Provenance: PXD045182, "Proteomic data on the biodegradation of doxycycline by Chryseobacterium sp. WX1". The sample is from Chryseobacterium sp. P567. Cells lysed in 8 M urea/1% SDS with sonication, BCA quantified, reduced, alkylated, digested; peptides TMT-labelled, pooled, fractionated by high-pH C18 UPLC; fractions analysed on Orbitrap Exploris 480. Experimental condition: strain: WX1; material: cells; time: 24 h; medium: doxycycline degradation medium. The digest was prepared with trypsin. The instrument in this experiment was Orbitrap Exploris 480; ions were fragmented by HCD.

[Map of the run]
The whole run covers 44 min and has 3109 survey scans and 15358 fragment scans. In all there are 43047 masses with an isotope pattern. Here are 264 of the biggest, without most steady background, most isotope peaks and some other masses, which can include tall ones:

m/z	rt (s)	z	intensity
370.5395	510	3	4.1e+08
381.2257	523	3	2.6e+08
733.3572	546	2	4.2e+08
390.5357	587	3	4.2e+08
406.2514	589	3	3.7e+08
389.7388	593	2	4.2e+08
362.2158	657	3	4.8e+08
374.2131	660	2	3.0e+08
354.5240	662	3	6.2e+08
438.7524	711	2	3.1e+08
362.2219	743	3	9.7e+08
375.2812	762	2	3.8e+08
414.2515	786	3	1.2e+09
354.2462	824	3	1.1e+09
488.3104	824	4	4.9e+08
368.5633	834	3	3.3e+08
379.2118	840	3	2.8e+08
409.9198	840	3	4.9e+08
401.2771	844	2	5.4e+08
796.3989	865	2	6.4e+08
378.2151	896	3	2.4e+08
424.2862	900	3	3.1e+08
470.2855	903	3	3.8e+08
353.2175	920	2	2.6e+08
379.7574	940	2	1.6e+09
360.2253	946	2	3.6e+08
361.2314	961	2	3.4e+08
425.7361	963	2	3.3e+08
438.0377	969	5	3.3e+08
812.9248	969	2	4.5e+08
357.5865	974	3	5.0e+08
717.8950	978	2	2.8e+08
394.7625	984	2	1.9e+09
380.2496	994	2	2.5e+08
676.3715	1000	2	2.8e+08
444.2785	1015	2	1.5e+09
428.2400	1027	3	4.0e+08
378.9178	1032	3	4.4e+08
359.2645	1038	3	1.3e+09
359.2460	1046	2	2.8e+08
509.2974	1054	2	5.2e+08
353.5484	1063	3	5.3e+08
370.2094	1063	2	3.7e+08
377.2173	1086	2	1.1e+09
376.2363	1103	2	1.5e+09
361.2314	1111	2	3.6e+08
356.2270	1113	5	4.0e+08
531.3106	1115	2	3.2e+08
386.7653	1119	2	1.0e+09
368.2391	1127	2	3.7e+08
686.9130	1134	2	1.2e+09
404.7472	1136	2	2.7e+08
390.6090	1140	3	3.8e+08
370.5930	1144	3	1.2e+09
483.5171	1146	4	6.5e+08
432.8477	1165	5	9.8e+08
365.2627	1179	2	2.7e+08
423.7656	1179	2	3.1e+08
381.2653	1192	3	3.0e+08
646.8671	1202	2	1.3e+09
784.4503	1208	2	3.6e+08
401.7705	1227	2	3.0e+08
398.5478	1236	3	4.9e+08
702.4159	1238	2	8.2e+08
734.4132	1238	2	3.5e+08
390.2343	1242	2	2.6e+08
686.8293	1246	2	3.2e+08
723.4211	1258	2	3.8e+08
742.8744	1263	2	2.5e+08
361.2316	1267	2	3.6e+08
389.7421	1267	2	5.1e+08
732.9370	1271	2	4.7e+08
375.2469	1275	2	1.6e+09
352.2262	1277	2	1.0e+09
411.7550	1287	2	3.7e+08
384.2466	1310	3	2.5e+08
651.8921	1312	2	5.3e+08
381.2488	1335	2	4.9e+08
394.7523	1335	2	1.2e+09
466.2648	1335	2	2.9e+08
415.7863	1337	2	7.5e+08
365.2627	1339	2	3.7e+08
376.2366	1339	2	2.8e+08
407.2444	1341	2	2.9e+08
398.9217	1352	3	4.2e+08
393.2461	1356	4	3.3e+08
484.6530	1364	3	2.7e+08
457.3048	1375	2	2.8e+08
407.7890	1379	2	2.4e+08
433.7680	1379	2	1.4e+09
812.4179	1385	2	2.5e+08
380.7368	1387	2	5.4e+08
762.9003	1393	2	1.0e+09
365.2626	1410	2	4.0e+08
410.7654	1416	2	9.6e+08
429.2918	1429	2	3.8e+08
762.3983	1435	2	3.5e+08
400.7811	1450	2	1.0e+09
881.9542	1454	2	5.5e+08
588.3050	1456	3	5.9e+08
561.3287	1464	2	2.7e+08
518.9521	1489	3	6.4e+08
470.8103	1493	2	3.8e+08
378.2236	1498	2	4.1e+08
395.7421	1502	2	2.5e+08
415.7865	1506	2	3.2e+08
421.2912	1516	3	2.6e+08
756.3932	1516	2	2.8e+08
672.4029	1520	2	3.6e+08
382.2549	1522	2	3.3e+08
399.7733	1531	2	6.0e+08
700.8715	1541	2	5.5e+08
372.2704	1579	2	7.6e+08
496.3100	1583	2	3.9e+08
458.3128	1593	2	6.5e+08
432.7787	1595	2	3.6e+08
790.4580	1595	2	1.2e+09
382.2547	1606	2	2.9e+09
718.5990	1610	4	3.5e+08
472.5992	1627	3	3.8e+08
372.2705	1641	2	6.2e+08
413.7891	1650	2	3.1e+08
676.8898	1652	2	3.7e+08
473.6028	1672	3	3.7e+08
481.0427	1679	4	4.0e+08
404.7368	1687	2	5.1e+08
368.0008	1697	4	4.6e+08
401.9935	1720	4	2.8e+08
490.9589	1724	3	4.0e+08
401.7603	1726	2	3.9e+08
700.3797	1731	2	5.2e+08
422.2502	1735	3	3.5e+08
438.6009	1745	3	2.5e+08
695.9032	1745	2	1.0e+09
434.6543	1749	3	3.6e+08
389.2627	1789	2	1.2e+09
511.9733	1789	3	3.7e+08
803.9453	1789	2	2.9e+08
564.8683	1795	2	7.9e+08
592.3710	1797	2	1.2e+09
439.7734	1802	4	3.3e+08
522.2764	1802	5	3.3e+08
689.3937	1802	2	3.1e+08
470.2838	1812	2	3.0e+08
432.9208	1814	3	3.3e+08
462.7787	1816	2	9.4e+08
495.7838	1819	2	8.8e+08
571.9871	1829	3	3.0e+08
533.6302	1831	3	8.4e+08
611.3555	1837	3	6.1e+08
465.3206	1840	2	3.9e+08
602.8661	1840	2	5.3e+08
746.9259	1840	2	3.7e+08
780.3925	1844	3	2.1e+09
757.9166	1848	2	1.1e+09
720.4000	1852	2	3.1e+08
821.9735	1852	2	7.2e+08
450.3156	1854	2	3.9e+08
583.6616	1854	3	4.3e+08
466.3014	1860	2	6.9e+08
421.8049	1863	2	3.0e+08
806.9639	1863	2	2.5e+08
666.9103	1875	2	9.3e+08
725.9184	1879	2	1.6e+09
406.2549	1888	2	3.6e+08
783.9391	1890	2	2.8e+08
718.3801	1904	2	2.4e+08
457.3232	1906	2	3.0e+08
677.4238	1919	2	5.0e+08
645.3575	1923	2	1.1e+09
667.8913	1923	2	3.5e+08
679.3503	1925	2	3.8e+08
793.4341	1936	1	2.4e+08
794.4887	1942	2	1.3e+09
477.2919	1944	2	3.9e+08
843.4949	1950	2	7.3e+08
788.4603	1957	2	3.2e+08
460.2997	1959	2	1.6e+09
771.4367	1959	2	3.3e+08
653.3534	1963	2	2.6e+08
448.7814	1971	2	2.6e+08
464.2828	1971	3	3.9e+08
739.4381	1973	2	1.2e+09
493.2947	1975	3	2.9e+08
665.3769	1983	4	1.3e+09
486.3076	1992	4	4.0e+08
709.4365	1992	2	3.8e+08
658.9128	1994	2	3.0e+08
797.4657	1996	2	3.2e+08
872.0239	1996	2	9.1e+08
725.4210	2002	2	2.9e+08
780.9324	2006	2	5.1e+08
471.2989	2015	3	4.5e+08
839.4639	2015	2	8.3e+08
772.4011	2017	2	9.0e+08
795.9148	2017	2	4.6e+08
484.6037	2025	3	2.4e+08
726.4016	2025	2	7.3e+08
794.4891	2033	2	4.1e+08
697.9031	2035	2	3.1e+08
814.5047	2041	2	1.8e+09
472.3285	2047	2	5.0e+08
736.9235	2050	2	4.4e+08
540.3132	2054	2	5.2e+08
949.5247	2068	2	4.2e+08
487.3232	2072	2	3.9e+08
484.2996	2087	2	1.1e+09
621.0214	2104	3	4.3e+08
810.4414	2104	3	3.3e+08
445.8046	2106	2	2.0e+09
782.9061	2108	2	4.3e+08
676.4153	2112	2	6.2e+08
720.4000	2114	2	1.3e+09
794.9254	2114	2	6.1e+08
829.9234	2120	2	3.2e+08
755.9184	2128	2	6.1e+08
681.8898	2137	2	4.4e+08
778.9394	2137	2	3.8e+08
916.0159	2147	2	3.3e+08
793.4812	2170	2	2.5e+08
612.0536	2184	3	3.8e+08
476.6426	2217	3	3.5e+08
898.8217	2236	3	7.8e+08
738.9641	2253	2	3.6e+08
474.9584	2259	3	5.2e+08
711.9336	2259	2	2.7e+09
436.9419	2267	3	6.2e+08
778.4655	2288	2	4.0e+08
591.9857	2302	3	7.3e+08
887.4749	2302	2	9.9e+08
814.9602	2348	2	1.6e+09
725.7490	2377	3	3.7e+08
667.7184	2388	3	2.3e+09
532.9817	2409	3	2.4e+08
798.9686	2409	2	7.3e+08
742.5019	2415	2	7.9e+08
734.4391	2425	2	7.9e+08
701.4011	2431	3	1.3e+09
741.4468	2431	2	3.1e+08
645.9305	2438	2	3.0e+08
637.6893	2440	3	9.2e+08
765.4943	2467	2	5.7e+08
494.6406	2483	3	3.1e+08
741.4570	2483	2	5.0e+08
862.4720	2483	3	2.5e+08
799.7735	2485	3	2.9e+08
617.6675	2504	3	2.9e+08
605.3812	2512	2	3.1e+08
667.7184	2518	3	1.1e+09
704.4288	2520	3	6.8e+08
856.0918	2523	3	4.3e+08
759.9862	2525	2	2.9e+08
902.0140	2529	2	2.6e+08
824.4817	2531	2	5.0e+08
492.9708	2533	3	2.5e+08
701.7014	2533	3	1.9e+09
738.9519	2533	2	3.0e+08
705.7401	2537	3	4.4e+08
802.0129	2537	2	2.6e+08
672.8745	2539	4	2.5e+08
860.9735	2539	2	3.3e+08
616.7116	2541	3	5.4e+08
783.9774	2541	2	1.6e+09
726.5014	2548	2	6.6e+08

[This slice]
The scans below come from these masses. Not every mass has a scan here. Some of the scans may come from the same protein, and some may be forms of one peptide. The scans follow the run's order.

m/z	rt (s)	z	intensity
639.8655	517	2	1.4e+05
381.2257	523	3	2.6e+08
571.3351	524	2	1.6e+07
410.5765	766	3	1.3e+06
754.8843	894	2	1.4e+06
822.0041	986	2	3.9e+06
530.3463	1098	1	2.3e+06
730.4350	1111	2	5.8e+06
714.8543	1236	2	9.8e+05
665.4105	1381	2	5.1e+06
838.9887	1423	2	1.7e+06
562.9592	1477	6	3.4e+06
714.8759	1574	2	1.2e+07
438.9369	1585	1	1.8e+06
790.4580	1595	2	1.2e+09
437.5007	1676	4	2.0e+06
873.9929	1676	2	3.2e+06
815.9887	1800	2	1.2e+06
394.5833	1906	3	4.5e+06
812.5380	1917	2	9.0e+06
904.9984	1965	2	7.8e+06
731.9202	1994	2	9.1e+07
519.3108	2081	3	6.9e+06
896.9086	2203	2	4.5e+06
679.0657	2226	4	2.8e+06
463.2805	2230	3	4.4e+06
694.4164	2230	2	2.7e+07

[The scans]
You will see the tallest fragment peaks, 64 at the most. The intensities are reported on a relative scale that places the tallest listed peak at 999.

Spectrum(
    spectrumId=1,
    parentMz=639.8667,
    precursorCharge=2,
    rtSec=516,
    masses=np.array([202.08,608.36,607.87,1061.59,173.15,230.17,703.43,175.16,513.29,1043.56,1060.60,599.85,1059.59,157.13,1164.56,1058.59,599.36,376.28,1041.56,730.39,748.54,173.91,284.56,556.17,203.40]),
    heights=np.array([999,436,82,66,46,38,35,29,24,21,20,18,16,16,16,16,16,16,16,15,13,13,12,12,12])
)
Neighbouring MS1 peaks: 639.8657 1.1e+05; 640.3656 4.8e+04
Best match: no peptide assigned

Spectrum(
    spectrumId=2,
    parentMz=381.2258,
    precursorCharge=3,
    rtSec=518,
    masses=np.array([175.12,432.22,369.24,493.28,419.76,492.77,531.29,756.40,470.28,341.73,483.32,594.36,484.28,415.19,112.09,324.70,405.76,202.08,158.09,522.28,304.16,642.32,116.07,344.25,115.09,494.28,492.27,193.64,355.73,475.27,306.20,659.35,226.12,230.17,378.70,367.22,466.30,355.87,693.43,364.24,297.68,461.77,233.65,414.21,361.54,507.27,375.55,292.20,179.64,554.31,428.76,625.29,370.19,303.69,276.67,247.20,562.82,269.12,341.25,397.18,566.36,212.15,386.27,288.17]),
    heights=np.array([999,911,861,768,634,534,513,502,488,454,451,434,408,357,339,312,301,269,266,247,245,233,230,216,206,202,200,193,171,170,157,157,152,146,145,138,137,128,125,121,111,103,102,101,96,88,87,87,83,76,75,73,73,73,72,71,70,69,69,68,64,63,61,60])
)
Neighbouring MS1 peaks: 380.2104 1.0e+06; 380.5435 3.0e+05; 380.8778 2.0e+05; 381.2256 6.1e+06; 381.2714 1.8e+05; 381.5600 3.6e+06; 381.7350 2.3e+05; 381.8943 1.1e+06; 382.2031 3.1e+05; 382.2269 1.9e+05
Best match: [TMT6plex]-RPQVQER (99%)
Peak labels: 112.09: immonium R-NH3, 158.09: y1-NH3, 175.12: y1, 193.64: b1++, 226.12: int PQ, 230.17: cleaved tag, 233.65: b2-NH3++, 297.68: b3-NH3++, 304.16: y2, 306.20: b3++, 355.73: b4++, 370.19: y6-NH3++, 375.55: precursor-NH3+++, 378.70: y6++, 386.27: b1, 414.21: y3-H2O, 415.19: y3-NH3, 419.76: b5++, 432.22: y3, 466.30: b2-NH3, 475.27: b6-H2O++, 483.32: b2, 484.28: b6++, 531.29: y4, 594.36: b3-NH3, 642.32: y5-NH3, 659.35: y5, 693.43: b4-NH3, 756.40: y6

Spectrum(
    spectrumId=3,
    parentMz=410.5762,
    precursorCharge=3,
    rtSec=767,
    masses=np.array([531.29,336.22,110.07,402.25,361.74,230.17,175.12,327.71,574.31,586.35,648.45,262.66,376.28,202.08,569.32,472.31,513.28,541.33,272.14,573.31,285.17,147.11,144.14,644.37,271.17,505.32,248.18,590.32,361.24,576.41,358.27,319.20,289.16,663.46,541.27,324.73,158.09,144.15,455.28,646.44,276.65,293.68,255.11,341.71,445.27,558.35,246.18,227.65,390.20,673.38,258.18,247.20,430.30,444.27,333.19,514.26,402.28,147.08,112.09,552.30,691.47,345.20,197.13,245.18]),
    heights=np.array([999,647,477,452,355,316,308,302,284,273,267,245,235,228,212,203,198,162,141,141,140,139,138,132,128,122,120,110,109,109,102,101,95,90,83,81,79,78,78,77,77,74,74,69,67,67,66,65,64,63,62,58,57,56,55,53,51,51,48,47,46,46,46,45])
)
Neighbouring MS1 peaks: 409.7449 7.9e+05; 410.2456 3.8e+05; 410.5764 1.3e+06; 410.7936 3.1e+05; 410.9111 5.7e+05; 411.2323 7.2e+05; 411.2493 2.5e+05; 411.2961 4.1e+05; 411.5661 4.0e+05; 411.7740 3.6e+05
Best match: K[TMT6plex]NNIELNR (85%) or [TMT6plex]-KNNIELNR (10%)
The site of the modification is ambiguous.
Peak labels (best match): 112.09: immonium R-NH3, 158.09: y1-NH3, 175.12: y1, 227.65: b2-H2O++, 230.17: cleaved tag, 272.14: y2-NH3, 285.17: b3-NH3++, 289.16: y2, 293.68: b3++, 341.71: b4-NH3++, 402.25: y3, 455.28: b2-NH3, 472.31: b2, 513.28: y4-H2O, 514.26: y4-NH3, 531.29: y4, 558.35: a3, 569.32: b3-NH3, 586.35: b3, 644.37: y5

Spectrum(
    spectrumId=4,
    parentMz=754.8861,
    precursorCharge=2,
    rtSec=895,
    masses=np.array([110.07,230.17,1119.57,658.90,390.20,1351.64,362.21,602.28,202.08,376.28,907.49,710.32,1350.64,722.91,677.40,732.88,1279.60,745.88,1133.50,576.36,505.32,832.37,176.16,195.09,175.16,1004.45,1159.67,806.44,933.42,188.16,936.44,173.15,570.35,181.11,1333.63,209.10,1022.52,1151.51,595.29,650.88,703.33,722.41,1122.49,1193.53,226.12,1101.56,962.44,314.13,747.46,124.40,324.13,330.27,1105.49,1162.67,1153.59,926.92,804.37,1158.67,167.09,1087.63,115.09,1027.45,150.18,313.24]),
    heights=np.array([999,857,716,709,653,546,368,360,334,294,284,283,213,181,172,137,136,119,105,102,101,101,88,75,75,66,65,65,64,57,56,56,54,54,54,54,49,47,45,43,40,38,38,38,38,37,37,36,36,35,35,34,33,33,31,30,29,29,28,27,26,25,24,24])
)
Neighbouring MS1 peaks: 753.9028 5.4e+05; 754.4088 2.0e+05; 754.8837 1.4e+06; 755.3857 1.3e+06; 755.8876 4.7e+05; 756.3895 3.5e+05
Best match: [TMT6plex]-C[Carbamidomethyl]PDTETAEK[TMT6plex] (99%)
Peak labels: 230.17: cleaved tag, 314.13: int PDT, 362.21: a1, 376.28: y1, 390.20: b1, 505.32: y2, 576.36: y3, 602.28: b3, 677.40: y4, 703.33: b4, 745.88: precursor-H2O++, 806.44: y5, 832.37: b5, 907.49: y6, 933.42: b6, 1004.45: b7, 1022.52: y7, 1101.56: y8-H2O, 1119.57: y8, 1133.50: b8

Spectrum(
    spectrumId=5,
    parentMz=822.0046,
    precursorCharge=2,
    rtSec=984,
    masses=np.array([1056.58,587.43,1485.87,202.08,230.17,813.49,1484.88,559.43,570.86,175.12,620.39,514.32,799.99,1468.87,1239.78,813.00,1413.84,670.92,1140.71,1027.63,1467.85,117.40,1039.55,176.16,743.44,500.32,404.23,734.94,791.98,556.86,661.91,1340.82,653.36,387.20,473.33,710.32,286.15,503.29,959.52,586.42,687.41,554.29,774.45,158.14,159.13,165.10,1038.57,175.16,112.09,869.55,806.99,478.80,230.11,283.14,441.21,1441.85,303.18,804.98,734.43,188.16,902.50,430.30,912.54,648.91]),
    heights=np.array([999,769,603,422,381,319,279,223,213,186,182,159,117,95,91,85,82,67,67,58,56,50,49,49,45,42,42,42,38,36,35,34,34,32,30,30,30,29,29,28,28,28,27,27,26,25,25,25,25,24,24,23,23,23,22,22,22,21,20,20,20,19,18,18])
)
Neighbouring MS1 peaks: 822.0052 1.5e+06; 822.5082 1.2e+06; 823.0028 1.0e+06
Best match: [TMT6plex]-K[TMT6plex]PGQSAIVTQR (99%)
Peak labels: 112.09: immonium R-NH3, 175.12: y1, 230.11: int TQ, 230.17: cleaved tag, 283.14: int PGQ, 286.15: y2-NH3, 303.18: y2, 387.20: y3-NH3, 404.23: y3, 441.21: int PGQSA, 478.80: b5++, 503.29: y4, 514.32: b6++, 554.29: int PGQSAI, 559.43: a1, 570.86: b7++, 587.43: b1, 620.39: b8++, 661.91: b9-H2O++, 670.92: b9++, 687.41: y6, 734.94: b10++, 774.45: y7, 813.00: precursor-H2O++, 813.49: precursor-NH3++, 869.55: b4, 902.50: y8, 959.52: y9, 1027.63: b6, 1038.57: y10-H2O, 1039.55: y10-NH3, 1056.58: y10, 1140.71: b7, 1239.78: b8, 1340.82: b9, 1468.87: b10

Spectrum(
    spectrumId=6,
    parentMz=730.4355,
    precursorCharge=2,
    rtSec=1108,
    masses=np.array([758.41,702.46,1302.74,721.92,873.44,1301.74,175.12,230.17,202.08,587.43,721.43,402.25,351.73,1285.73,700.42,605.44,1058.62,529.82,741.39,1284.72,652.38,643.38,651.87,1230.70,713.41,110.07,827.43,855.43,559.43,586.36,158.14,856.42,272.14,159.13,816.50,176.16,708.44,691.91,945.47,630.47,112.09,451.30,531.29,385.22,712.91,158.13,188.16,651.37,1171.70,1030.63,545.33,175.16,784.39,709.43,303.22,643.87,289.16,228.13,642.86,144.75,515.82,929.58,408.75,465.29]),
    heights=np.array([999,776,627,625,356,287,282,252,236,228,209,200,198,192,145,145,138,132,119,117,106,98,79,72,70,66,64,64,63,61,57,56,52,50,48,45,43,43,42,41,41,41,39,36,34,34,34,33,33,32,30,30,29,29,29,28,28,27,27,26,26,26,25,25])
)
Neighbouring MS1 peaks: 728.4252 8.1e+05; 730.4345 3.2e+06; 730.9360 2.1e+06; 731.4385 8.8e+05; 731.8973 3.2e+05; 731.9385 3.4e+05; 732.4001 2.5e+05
Against scan 3, the neutral mass is about 230.15 Da heavier. Shared peaks include scan 3's y1, y2, y3 and y4. Moved by the same mass: scan 3's b2 to 702.46, b3 to 816.50.
Best match: [TMT6plex]-K[TMT6plex]N[Deamidated]NIELNR (99%)
Peak labels: 112.09: immonium R-NH3, 175.12: y1, 228.13: int NI, 230.17: cleaved tag, 272.14: y2-NH3, 289.16: y2, 385.22: y3-NH3, 402.25: y3, 465.29: b4++, 529.82: b5++, 531.29: y4, 559.43: a1, 586.36: b6++, 587.43: b1, 643.38: b7++, 702.46: b2, 721.43: precursor-H2O++, 721.92: precursor-NH3++, 741.39: y6-NH3, 758.41: y6, 816.50: b3, 855.43: y7-H2O, 856.42: y7-NH3, 873.44: y7, 929.58: b4, 1030.63: a5, 1058.62: b5, 1171.70: b6

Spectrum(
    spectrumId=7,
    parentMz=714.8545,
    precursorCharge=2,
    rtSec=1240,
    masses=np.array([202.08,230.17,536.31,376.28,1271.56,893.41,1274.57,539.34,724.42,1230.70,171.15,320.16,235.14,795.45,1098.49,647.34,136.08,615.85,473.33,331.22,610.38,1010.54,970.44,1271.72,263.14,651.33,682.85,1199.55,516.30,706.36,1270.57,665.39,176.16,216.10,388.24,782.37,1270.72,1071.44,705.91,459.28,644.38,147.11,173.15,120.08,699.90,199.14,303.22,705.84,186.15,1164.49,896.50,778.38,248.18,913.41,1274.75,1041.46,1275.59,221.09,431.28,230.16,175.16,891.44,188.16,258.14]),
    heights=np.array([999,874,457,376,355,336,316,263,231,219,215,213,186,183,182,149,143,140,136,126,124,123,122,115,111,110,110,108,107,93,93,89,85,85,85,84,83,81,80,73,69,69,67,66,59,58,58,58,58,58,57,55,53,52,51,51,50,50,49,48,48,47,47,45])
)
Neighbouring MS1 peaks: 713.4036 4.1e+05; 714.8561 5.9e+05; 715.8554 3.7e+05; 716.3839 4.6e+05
Best match: [TMT6plex]-TGAGMMDC[Carbamidomethyl]K[TMT6plex] (99%)
Peak labels: 230.17: cleaved tag, 303.22: a1, 331.22: b1, 376.28: y1, 388.24: b2, 431.28: a3, 459.28: b3, 516.30: b4, 536.31: y2, 647.34: b5, 651.33: y3, 705.84: precursor-H2O++, 778.38: b6, 782.37: y4, 893.41: b7, 913.41: y5, 970.44: y6, 1041.46: y7, 1098.49: y8

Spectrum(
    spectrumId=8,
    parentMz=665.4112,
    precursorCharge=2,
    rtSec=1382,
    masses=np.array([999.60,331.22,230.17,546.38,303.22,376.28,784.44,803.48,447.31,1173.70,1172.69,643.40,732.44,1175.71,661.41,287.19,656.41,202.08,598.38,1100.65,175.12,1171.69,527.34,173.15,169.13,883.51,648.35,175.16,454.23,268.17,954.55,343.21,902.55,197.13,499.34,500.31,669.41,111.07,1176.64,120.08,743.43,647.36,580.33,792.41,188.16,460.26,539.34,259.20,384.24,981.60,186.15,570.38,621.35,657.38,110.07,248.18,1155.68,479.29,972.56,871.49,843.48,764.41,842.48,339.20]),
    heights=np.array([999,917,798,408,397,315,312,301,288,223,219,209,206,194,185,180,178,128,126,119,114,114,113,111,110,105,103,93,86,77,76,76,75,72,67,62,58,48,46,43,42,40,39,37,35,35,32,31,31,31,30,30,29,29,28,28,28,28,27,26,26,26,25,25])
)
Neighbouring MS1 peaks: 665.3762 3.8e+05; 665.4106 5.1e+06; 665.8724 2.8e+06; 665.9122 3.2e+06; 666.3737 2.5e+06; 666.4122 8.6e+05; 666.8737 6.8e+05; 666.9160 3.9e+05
Best match: [TMT6plex]-TPVAADVAK[TMT6plex] (99%)
Peak labels: 169.13: int PV-CO, 197.13: int PV, 230.17: cleaved tag, 268.17: int PVA, 303.22: a1, 331.22: b1, 339.20: int PVAA, 376.28: y1, 447.31: y2, 454.23: int PVAAD, 499.34: a3, 500.31: y8++, 527.34: b3, 546.38: y3, 570.38: a4, 598.38: b4, 643.40: y4-H2O, 656.41: precursor-H2O++, 661.41: y4, 669.41: b5, 732.44: y5, 784.44: b6, 803.48: y6, 883.51: b7, 902.55: y7, 954.55: b8, 981.60: y8-H2O, 999.60: y8

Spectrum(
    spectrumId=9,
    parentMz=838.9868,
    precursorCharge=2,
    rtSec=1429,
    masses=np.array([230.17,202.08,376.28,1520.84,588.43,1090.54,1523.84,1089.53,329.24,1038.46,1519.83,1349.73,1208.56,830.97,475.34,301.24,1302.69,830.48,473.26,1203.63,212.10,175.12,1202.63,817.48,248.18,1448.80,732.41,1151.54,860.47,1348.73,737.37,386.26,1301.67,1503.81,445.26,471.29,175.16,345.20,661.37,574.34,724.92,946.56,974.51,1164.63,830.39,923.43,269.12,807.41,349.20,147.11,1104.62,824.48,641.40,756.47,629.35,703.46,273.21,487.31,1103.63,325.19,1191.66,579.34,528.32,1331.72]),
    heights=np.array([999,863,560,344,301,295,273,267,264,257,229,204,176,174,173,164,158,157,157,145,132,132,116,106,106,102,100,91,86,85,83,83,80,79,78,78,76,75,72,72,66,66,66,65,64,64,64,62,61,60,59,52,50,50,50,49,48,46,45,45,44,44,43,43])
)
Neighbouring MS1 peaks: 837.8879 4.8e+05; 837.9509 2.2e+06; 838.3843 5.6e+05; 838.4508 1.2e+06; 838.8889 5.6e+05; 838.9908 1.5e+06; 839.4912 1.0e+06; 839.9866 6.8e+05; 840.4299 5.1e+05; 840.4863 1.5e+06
Best match: [TMT6plex]-VGTSSAQNDLVK[TMT6plex] (90%)
Peak labels: 230.17: cleaved tag, 301.24: a1, 329.24: b1, 376.28: y1, 386.26: b2, 475.34: y2, 487.31: b3, 574.34: b4, 588.43: y3, 661.37: b5, 703.46: y4, 732.41: b6, 830.48: precursor-NH3++, 860.47: b7, 974.51: b8, 1089.53: b9, 1090.54: b9 13C, 1103.63: y8, 1202.63: b10, 1203.63: b10 13C, 1348.73: y11

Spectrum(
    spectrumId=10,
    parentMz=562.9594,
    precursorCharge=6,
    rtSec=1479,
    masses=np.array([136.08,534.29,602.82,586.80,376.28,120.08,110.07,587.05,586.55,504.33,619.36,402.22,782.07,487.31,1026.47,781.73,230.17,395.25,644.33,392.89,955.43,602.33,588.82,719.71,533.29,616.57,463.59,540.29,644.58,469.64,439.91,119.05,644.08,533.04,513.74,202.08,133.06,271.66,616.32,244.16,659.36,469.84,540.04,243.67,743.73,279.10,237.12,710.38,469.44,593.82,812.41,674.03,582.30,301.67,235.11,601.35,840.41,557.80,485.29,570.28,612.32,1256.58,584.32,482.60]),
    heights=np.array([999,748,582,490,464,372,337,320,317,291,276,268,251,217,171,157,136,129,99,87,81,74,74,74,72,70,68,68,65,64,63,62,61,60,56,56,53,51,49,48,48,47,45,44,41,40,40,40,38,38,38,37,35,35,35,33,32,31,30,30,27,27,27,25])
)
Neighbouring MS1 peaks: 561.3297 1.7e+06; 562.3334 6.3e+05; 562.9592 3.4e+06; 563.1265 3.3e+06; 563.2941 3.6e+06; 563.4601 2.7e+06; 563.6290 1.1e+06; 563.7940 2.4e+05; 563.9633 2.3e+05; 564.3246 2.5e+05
Best match: [TMT6plex]-SK[TMT6plex]DYDHIAGAYRPSHADFTYDQK[TMT6plex] (98%)
Peak labels: 110.07: immonium H, 120.08: immonium F, 136.08: immonium Y, 230.17: cleaved tag, 235.11: int AY, 244.16: y2-NH3++, 279.10: int DY, 301.67: y3-NH3++, 376.28: y1, 395.25: b3++, 402.22: b6+++, 439.91: b7+++, 463.59: b8+++, 482.60: b9+++, 487.31: y2-NH3, 504.33: y2, 534.29: b5++, 593.82: b6-H2O++, 601.35: y3-H2O, 602.33: y3-NH3, 602.82: b6++, 619.36: y3, 659.36: b7++, 674.03: b14+++, 719.71: b15+++, 781.73: b17+++, 782.07: b17+++ 13C

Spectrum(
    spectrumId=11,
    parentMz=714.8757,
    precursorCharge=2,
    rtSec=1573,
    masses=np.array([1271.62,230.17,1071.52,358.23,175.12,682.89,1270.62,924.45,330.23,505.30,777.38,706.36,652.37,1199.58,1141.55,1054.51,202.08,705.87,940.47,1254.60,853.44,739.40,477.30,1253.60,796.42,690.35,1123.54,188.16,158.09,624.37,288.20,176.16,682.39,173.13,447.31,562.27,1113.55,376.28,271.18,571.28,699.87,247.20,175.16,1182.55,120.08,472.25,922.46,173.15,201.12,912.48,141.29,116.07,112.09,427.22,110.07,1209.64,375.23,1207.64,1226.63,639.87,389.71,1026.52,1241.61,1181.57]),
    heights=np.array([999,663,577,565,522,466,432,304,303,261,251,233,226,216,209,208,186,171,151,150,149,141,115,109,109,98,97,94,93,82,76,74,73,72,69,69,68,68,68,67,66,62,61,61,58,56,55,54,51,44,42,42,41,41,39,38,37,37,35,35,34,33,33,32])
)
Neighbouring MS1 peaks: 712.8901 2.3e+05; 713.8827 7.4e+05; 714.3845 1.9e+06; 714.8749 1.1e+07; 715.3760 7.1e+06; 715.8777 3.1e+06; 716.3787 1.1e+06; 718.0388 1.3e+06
Best match: [TMT6plex]-QFFSGGSNSIR (99%)
Peak labels: 112.09: immonium R-NH3, 120.08: immonium F, 158.09: y1-NH3, 173.13: int SI-CO, 175.12: y1, 201.12: int SI, 230.17: cleaved tag, 271.18: y2-NH3, 288.20: y2, 330.23: a1, 358.23: b1, 375.23: y3, 472.25: y4-NH3, 477.30: a2, 505.30: b2, 624.37: a3, 652.37: b3, 690.35: y7, 705.87: precursor-H2O++, 706.36: precursor-NH3++, 739.40: b4, 777.38: y8, 796.42: b5, 853.44: b6, 912.48: a7, 922.46: b7-H2O, 924.45: y9, 940.47: b7, 1026.52: a8, 1054.51: b8, 1071.52: y10, 1113.55: a9, 1123.54: b9-H2O, 1141.55: b9

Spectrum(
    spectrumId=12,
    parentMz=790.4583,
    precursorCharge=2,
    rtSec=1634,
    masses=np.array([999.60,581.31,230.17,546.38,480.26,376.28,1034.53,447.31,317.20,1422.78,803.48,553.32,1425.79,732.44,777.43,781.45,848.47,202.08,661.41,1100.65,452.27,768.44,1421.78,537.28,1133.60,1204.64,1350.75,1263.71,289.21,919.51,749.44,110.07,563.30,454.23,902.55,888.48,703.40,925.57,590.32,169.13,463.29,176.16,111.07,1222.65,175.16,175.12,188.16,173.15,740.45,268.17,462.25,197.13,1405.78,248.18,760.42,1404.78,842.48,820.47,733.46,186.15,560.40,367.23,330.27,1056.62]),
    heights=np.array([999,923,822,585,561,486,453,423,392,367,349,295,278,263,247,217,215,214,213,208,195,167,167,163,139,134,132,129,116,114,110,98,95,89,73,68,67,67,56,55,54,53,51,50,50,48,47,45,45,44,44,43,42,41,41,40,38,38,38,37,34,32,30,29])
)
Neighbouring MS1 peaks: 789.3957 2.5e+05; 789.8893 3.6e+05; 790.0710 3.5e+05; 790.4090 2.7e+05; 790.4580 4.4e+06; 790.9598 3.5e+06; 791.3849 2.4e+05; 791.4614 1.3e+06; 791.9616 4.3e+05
Relative to scan 8, the neutral mass is about 250.09 Da heavier. Shared peaks include scan 8's y1, y2, y3, y4, y5, y6, y7 and y8. Shifted by that mass: that scan's b1 to 581.31 (b3 here), b3 to 777.43 (b5 here), b4 to 848.47 (b6 here), b5 to 919.51 (b7 here), b6 to 1034.53 (b8 here).
Best match: [TMT6plex]-SYTPVAADVAK[TMT6plex] (99%)
Peak labels: 169.13: int PV-CO, 197.13: int PV, 230.17: cleaved tag, 268.17: int PVA, 289.21: a1, 317.20: b1, 376.28: y1, 447.31: y2, 452.27: a2, 454.23: int PVAAD, 462.25: b2-H2O, 480.26: b2, 546.38: y3, 553.32: a3, 563.30: b3-H2O, 581.31: b3, 661.41: y4, 732.44: y5, 749.44: a5, 777.43: b5, 781.45: precursor-H2O++, 803.48: y6, 820.47: a6, 848.47: b6, 902.55: y7, 919.51: b7, 999.60: y8, 1034.53: b8, 1100.65: y9, 1133.60: b9, 1204.64: b10, 1263.71: y10

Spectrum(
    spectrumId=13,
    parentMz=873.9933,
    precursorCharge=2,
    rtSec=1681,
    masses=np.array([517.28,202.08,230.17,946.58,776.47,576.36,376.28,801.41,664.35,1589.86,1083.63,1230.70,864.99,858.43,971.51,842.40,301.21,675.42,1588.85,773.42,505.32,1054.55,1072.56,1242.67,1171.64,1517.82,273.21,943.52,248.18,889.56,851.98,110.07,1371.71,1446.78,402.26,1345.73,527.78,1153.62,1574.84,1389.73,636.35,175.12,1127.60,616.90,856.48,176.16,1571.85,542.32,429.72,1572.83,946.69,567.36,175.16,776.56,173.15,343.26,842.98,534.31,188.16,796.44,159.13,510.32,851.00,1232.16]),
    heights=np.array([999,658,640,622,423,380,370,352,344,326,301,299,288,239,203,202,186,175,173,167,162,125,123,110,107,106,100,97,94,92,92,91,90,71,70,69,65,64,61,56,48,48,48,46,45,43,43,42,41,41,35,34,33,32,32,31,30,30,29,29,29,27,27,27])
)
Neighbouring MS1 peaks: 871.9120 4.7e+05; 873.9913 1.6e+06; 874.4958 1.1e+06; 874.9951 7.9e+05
Best match: [TMT6plex]-ATDFHGITVAEK[TMT6plex] (99%)
Peak labels: 110.07: immonium H, 230.17: cleaved tag, 273.21: a1, 301.21: b1, 376.28: y1, 402.26: b2, 429.72: b6++, 505.32: y2, 517.28: b3, 527.78: b8-H2O++, 542.32: y8++, 576.36: y3, 636.35: a4, 664.35: b4, 675.42: y4, 773.42: a5, 776.47: y5, 801.41: b5, 858.43: b6, 864.99: precursor-H2O++, 889.56: y6, 943.52: a7, 946.58: y7, 971.51: b7, 1054.55: b8-H2O, 1072.56: b8, 1083.63: y8, 1153.62: b9-H2O, 1171.64: b9, 1230.70: y9, 1242.67: b10, 1345.73: y10, 1371.71: b11, 1446.78: y11

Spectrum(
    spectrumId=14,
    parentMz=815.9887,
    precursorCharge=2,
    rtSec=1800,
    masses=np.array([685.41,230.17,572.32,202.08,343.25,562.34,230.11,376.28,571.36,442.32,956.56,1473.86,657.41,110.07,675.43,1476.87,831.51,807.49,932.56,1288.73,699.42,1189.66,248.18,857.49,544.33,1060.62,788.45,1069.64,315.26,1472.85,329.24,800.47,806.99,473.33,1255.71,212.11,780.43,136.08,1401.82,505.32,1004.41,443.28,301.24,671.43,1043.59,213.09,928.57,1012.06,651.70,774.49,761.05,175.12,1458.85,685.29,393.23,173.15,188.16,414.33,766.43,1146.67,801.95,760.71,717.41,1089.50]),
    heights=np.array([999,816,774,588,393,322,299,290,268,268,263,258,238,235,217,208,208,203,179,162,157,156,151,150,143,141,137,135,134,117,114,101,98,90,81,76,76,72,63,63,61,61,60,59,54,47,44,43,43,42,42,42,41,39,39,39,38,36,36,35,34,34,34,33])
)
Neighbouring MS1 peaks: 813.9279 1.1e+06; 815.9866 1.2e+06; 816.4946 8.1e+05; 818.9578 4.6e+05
Best match: [TMT6plex]-LVEQTGVIGEK[TMT6plex] (99%)
Peak labels: 230.11: int QT, 230.17: cleaved tag, 315.26: a1, 343.25: b1, 376.28: y1, 414.33: a2, 442.32: b2, 505.32: y2, 544.33: y3-H2O, 562.34: y3, 571.36: b3, 657.41: y4-H2O, 671.43: a4, 675.43: y4, 699.42: b4, 774.49: y5, 800.47: b5, 806.99: precursor-H2O++, 831.51: y6, 857.49: b6, 928.57: a7, 932.56: y7, 956.56: b7, 1043.59: y8-NH3, 1060.62: y8, 1069.64: b8, 1189.66: y9, 1255.71: b10, 1288.73: y10

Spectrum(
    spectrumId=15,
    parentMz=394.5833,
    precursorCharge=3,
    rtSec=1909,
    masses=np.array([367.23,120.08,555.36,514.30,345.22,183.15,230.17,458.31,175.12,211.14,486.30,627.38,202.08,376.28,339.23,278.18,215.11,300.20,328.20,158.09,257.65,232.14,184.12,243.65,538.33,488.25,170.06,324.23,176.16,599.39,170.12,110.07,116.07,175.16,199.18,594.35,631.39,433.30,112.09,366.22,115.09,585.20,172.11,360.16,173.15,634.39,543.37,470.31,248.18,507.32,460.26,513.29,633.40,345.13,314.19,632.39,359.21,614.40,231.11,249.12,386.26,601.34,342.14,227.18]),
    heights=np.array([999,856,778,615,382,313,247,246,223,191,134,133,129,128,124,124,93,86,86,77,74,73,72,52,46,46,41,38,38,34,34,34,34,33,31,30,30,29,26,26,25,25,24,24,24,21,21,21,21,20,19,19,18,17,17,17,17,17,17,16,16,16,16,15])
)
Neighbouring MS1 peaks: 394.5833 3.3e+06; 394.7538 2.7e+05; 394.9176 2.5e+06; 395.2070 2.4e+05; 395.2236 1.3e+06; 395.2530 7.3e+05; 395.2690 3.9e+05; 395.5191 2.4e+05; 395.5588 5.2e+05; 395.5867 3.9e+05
Best match: [TMT6plex]-HFLPIIGR (99%)
Peak labels: 110.07: immonium H, 112.09: immonium R-NH3, 120.08: immonium F, 158.09: y1-NH3, 175.12: y1, 183.15: int LP-CO, 184.12: b1++, 199.18: int II-CO, 211.14: int LP, 215.11: y2-NH3, 227.18: int II, 230.17: cleaved tag, 232.14: y2, 257.65: b2++, 278.18: y5++, 314.19: b3++, 324.23: int LPI, 328.20: y3-NH3, 339.23: a1, 345.22: y3, 367.23: b1, 458.31: y4, 486.30: a2, 514.30: b2, 538.33: y5-NH3, 555.36: y5, 599.39: a3, 627.38: b3

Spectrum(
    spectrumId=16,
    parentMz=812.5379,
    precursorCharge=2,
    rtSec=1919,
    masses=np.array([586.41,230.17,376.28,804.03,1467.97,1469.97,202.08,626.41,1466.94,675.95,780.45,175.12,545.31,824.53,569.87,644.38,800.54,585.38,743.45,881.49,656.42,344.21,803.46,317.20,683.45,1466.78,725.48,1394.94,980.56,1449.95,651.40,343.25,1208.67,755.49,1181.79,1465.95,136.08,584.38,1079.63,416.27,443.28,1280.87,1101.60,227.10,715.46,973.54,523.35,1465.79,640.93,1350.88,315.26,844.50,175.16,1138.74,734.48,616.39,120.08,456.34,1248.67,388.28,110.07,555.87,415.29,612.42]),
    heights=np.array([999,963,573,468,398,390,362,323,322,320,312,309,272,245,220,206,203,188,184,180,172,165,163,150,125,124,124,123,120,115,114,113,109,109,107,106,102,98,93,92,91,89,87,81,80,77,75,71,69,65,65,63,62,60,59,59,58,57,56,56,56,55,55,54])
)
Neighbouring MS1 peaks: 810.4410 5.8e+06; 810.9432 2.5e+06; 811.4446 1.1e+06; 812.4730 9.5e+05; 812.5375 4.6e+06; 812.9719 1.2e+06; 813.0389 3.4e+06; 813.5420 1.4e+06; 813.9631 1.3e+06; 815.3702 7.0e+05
Best match: [TMT6plex]-NVK[TMT6plex]PLQLVVR (85%) or something unlisted (15%)
Peak labels: 175.12: y1, 230.17: cleaved tag, 344.21: b1, 415.29: a2, 443.28: b2, 569.87: b6++, 626.41: b7++, 640.93: y9++, 675.95: b8++, 725.48: b9++, 800.54: b3, 804.03: precursor-NH3++, 824.53: y7, 1138.74: b6, 1181.79: y8, 1280.87: y9, 1350.88: b8, 1449.95: b9

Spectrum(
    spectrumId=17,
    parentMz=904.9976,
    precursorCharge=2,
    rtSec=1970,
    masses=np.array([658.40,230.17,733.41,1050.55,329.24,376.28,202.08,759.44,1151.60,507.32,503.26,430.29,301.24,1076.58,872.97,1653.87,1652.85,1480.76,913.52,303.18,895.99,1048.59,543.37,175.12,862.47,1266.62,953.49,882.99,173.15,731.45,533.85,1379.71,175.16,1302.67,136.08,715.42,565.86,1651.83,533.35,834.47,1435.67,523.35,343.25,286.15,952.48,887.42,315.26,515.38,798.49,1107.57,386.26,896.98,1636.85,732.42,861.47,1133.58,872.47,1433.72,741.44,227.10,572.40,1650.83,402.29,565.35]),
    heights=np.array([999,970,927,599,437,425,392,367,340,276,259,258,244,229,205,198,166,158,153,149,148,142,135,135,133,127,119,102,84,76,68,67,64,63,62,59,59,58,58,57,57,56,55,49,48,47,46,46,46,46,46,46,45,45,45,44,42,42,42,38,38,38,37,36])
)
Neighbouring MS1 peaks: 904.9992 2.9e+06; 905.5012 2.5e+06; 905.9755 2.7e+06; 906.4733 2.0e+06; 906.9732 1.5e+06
Best match: [TMT6plex]-VTLDTPGYPEMK[TMT6plex] (99%)
Peak labels: 136.08: immonium Y, 227.10: int PE, 230.17: cleaved tag, 301.24: a1, 329.24: b1, 376.28: y1, 402.29: a2, 430.29: b2, 507.32: y2, 515.38: a3, 543.37: b3, 658.40: b4, 731.45: a5, 733.41: y4, 741.44: b5-H2O, 759.44: b5, 895.99: precursor-H2O++, 913.52: b7, 953.49: y6, 1048.59: a8, 1050.55: y7, 1076.58: b8, 1133.58: y8-H2O, 1151.60: y8, 1266.62: y9, 1302.67: b10, 1379.71: y10, 1433.72: b11, 1480.76: y11

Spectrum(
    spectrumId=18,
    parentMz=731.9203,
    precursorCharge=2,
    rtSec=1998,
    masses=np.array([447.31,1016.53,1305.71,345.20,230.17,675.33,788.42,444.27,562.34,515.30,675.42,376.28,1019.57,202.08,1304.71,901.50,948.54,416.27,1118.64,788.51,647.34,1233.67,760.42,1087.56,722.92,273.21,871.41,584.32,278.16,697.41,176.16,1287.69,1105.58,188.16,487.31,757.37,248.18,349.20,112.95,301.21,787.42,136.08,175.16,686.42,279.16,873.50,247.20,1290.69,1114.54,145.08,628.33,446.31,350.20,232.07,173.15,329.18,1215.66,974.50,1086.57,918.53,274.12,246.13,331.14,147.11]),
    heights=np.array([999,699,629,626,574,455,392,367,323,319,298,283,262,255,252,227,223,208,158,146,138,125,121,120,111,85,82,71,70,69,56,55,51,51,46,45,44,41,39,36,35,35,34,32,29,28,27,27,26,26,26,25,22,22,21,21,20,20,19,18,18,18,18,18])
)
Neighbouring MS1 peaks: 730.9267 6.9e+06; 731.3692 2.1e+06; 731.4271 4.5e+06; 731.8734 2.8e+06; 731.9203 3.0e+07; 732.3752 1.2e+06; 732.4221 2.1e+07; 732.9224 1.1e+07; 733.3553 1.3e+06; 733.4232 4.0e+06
Best match: [TMT6plex]-DVAC[Carbamidomethyl]IIDAK[TMT6plex] (99%)
Peak labels: 230.17: cleaved tag, 232.07: int AC[Carbamidomethyl], 246.13: int C[Carbamidomethyl]I-CO, 274.12: int C[Carbamidomethyl]I, 331.14: int VAC[Carbamidomethyl], 345.20: b1, 376.28: y1, 416.27: a2, 444.27: b2, 447.31: y2, 487.31: a3, 515.30: b3, 562.34: y3, 647.34: a4, 675.33: b4, 675.42: y4, 722.92: precursor-H2O++, 760.42: a5, 788.42: b5, 788.51: y5, 873.50: a6, 901.50: b6, 948.54: y6, 1016.53: b7, 1019.57: y7, 1087.56: b8, 1118.64: y8

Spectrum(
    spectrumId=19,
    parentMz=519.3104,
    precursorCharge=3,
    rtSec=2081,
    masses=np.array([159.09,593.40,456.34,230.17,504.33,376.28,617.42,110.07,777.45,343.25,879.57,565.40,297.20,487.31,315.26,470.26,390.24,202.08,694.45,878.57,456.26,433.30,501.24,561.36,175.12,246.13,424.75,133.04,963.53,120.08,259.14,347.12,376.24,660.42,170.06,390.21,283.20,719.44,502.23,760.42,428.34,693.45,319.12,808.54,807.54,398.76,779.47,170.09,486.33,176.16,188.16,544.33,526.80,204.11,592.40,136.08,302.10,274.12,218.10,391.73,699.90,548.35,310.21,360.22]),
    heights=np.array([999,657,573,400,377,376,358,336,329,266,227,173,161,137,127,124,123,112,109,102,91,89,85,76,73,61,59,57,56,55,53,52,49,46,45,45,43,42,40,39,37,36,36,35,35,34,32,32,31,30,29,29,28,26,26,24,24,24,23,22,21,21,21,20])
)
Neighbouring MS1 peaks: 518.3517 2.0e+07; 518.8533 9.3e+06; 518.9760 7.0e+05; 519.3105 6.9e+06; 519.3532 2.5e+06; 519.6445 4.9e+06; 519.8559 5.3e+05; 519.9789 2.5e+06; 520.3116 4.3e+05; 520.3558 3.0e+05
Best match: [TMT6plex]-ILHWC[Carbamidomethyl]LQK[TMT6plex] (99%)
Peak labels: 110.07: immonium H, 133.04: immonium C(cam), 159.09: immonium W, 230.17: cleaved tag, 246.13: int C[Carbamidomethyl]L-CO, 274.12: int C[Carbamidomethyl]L, 297.20: b3++, 315.26: a1, 319.12: int WC[Carbamidomethyl]-CO, 343.25: b1, 347.12: int WC[Carbamidomethyl], 376.28: y1, 390.24: b4++, 428.34: a2, 456.34: b2, 470.26: b5++, 486.33: y2-H2O, 487.31: y2-NH3, 504.33: y2, 526.80: b6++, 565.40: a3, 593.40: b3, 617.42: y3, 760.42: y4-NH3, 777.45: y4, 779.47: b4, 963.53: y5

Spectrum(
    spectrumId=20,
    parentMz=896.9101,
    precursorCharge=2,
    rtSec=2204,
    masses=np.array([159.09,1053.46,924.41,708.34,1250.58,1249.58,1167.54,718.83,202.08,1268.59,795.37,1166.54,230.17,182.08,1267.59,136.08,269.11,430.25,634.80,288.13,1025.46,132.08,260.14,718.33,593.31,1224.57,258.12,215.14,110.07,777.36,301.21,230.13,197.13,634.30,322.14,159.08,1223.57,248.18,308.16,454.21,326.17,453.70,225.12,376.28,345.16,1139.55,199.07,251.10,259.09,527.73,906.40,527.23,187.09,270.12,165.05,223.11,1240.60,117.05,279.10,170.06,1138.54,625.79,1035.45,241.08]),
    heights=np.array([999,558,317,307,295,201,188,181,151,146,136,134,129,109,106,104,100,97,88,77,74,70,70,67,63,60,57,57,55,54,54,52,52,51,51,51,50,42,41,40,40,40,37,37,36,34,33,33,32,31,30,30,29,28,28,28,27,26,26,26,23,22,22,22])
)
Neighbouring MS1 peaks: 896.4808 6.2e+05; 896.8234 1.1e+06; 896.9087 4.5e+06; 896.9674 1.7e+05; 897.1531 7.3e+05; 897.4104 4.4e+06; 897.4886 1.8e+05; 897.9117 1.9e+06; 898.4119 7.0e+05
Best match: [TMT6plex]-AEYDSEELTWASY (99%)
Peak labels: 136.08: immonium Y, 159.08: int AS, 159.09: immonium W, 182.08: y1, 197.13: int LT-H2O, 215.14: int LT, 230.13: int WA-CO, 230.17: cleaved tag, 241.08: int EE-H2O, 251.10: y2-H2O, 258.12: int WA, 259.09: int EE, 260.14: int TW-CO, 269.11: y2, 270.12: int TW-H2O, 279.10: int YD, 288.13: int TW, 301.21: b1, 322.14: y3-H2O, 345.16: int WAS, 430.25: b2, 593.31: b3, 708.34: b4, 777.36: b5-H2O, 795.37: b5, 906.40: b6-H2O, 924.41: b6, 1025.46: a7, 1035.45: b7-H2O, 1053.46: b7, 1138.54: a8, 1166.54: b8, 1167.54: b8 13C, 1249.58: b9-H2O, 1250.58: b9-H2O 13C, 1267.59: b9, 1268.59: b9 13C

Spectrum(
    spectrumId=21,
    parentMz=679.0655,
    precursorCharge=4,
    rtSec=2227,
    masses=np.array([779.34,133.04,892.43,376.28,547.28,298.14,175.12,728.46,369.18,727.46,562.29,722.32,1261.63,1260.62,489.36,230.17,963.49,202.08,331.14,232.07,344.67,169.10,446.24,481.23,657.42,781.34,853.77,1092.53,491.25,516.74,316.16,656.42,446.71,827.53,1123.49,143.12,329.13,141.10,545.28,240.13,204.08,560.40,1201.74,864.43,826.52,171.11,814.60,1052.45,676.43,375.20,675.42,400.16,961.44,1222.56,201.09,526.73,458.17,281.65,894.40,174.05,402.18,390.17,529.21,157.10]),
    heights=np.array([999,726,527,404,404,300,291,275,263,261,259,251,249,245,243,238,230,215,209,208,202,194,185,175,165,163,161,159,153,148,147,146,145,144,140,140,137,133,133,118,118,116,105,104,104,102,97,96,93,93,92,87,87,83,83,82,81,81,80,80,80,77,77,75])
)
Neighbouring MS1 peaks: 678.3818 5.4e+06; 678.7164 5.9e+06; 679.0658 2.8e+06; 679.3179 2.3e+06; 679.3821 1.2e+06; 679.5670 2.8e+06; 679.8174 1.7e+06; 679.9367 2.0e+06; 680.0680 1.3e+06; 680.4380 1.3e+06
Best match: [TMT6plex]-C[Carbamidomethyl]TAC[Carbamidomethyl]GLC[Carbamidomethyl]AVAC[Carbamidomethyl]PAEAITMTAAER (99%)
Peak labels: 133.04: immonium C(cam), 175.12: y1, 230.17: cleaved tag, 298.14: int PAE, 329.13: int AC[Carbamidomethyl]P, 331.14: int C[Carbamidomethyl]GL, 369.18: int PAEA, 375.20: y3, 400.16: int AC[Carbamidomethyl]PA, 402.18: int AC[Carbamidomethyl]GL, 446.24: y4, 458.17: int C[Carbamidomethyl]PAE, 491.25: b2, 547.28: y5, 562.29: b3, 722.32: b4, 779.34: b5, 864.43: a6, 892.43: b6, 963.49: y9, 1052.45: b7, 1092.53: y10, 1123.49: b8, 1222.56: b9, 1260.62: y12, 1261.63: y12 13C

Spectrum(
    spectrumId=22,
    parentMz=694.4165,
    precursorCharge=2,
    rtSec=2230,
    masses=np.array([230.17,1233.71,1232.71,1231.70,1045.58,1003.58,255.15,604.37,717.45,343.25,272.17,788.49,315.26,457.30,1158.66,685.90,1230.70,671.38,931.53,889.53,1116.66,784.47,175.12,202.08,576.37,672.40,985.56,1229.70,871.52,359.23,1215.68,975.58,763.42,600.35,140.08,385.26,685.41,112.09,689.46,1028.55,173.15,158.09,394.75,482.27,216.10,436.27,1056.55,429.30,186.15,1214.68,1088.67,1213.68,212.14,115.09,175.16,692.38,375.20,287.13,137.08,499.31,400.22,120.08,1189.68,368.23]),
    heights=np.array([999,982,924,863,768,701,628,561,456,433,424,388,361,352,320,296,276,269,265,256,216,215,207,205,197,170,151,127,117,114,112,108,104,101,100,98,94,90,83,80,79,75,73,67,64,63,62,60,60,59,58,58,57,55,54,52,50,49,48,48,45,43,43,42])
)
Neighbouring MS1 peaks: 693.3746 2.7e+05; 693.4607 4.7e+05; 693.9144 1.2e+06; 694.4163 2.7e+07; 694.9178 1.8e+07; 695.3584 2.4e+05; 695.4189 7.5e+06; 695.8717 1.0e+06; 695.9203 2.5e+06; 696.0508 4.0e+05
Best match: [TMT6plex]-LNFIATNIPR (99%)
Peak labels: 112.09: immonium R-NH3, 120.08: immonium F, 158.09: y1-NH3, 175.12: y1, 216.10: int TN, 230.17: cleaved tag, 255.15: y2-NH3, 272.17: y2, 287.13: int ATN, 315.26: a1, 343.25: b1, 368.23: y3-NH3, 375.20: int NFI, 385.26: y3, 400.22: int IATN, 429.30: a2, 457.30: b2, 482.27: y4-NH3, 576.37: a3, 600.35: y5, 604.37: b3, 671.38: y6, 685.41: precursor-H2O++, 685.90: precursor-NH3++, 689.46: a4, 717.45: b4, 784.47: y7, 788.49: b5, 871.52: b6-H2O, 889.53: b6, 931.53: y8, 975.58: a7, 985.56: b7-H2O, 1003.58: b7, 1028.55: y9-NH3, 1045.58: y9, 1088.67: a8, 1116.66: b8

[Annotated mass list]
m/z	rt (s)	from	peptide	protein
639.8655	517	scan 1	no label	-
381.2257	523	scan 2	[TMT6plex]-RPQVQER	folE
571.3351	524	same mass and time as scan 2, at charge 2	[TMT6plex]-RPQVQER	folE
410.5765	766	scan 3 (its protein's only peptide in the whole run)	K[TMT6plex]NNIELNR (site uncertain)	rplT (rests on one peptide)
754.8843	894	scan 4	[TMT6plex]-C[Carbamidomethyl]PDTETAEK[TMT6plex]	aroC
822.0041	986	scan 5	[TMT6plex]-K[TMT6plex]PGQSAIVTQR	aroC
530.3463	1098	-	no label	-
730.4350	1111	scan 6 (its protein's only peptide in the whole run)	[TMT6plex]-K[TMT6plex]N[Deamidated]NIELNR	rplT (rests on one peptide)
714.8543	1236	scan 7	[TMT6plex]-TGAGMMDC[Carbamidomethyl]K[TMT6plex]	tsf
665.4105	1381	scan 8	[TMT6plex]-TPVAADVAK[TMT6plex]	tsf
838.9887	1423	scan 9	[TMT6plex]-VGTSSAQNDLVK[TMT6plex]	S9 family peptidase (A0AAD1DVF7)
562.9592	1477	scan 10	[TMT6plex]-SK[TMT6plex]DYDHIAGAYRPSHADFTYDQK[TMT6plex]	aroC
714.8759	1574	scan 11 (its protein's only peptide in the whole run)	[TMT6plex]-QFFSGGSNSIR	Bacterial surface antigen (D15) domain-containing protein (A0A411DKC7) (rests on one peptide)
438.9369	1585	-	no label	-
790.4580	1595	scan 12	[TMT6plex]-SYTPVAADVAK[TMT6plex]	tsf
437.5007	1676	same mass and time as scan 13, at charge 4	[TMT6plex]-ATDFHGITVAEK[TMT6plex]	tsf
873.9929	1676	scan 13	[TMT6plex]-ATDFHGITVAEK[TMT6plex]	tsf
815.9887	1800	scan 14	[TMT6plex]-LVEQTGVIGEK[TMT6plex]	tsf
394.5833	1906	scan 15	[TMT6plex]-HFLPIIGR	folE
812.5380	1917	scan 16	[TMT6plex]-NVK[TMT6plex]PLQLVVR	a variant or close relative of S9 family peptidase (A0AAD1DVF7)
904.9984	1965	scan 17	[TMT6plex]-VTLDTPGYPEMK[TMT6plex]	Iron-regulated protein (A0AAD0YZP1)
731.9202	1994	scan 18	[TMT6plex]-DVAC[Carbamidomethyl]IIDAK[TMT6plex]	folE
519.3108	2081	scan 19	[TMT6plex]-ILHWC[Carbamidomethyl]LQK[TMT6plex]	a variant or close relative of Exonuclease domain-containing protein (A0A411DPT4)
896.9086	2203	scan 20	[TMT6plex]-AEYDSEELTWASY	Exonuclease domain-containing protein (A0A411DPT4)
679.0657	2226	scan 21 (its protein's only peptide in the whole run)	[TMT6plex]-C[Carbamidomethyl]TAC[Carbamidomethyl]GLC[Carbamidomethyl]AVAC[Carbamidomethyl]PAEAITMTAAER	nuoI (rests on one peptide)
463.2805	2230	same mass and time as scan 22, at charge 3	[TMT6plex]-LNFIATNIPR	Iron-regulated protein (A0AAD0YZP1)
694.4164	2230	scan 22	[TMT6plex]-LNFIATNIPR	Iron-regulated protein (A0AAD0YZP1)

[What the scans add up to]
- Scans 2, 15 and 18: 3 peptides of GTP cyclohydrolase 1 (folE, A0A0N0IVD2, Chryseobacterium indologenes). These scans cover residues 110-117, 144-150 and 167-175 of its 222 residues.
- Scans 4, 5 and 10: 3 peptides of Chorismate synthase (aroC, A0A411DKH2, Chryseobacterium indologenes). These scans cover residues 48-58, 91-113 and 180-188 of its 356 residues.
- Scans 7, 8, 12, 13 and 14: 5 peptides of Elongation factor Ts (tsf, A0A411DHV7, Chryseobacterium indologenes). These scans cover residues 2-12, 17-25 and 114-136 of its 274 residues.
- Scans 9 and 16: 2 peptides of S9 family peptidase (EG352_11715, A0AAD1DVF7, Chryseobacterium indologenes) or of its close relatives.
- Scans 17 and 22: 2 peptides of Iron-regulated protein (EG352_22360, A0AAD0YZP1, Chryseobacterium indologenes). These scans cover residues 133-142 and 174-185 of its 290 residues.
- Scans 19 and 20: 2 peptides of Exonuclease domain-containing protein (EU348_14600, A0A411DPT4, Chryseobacterium indologenes) or of its close relatives.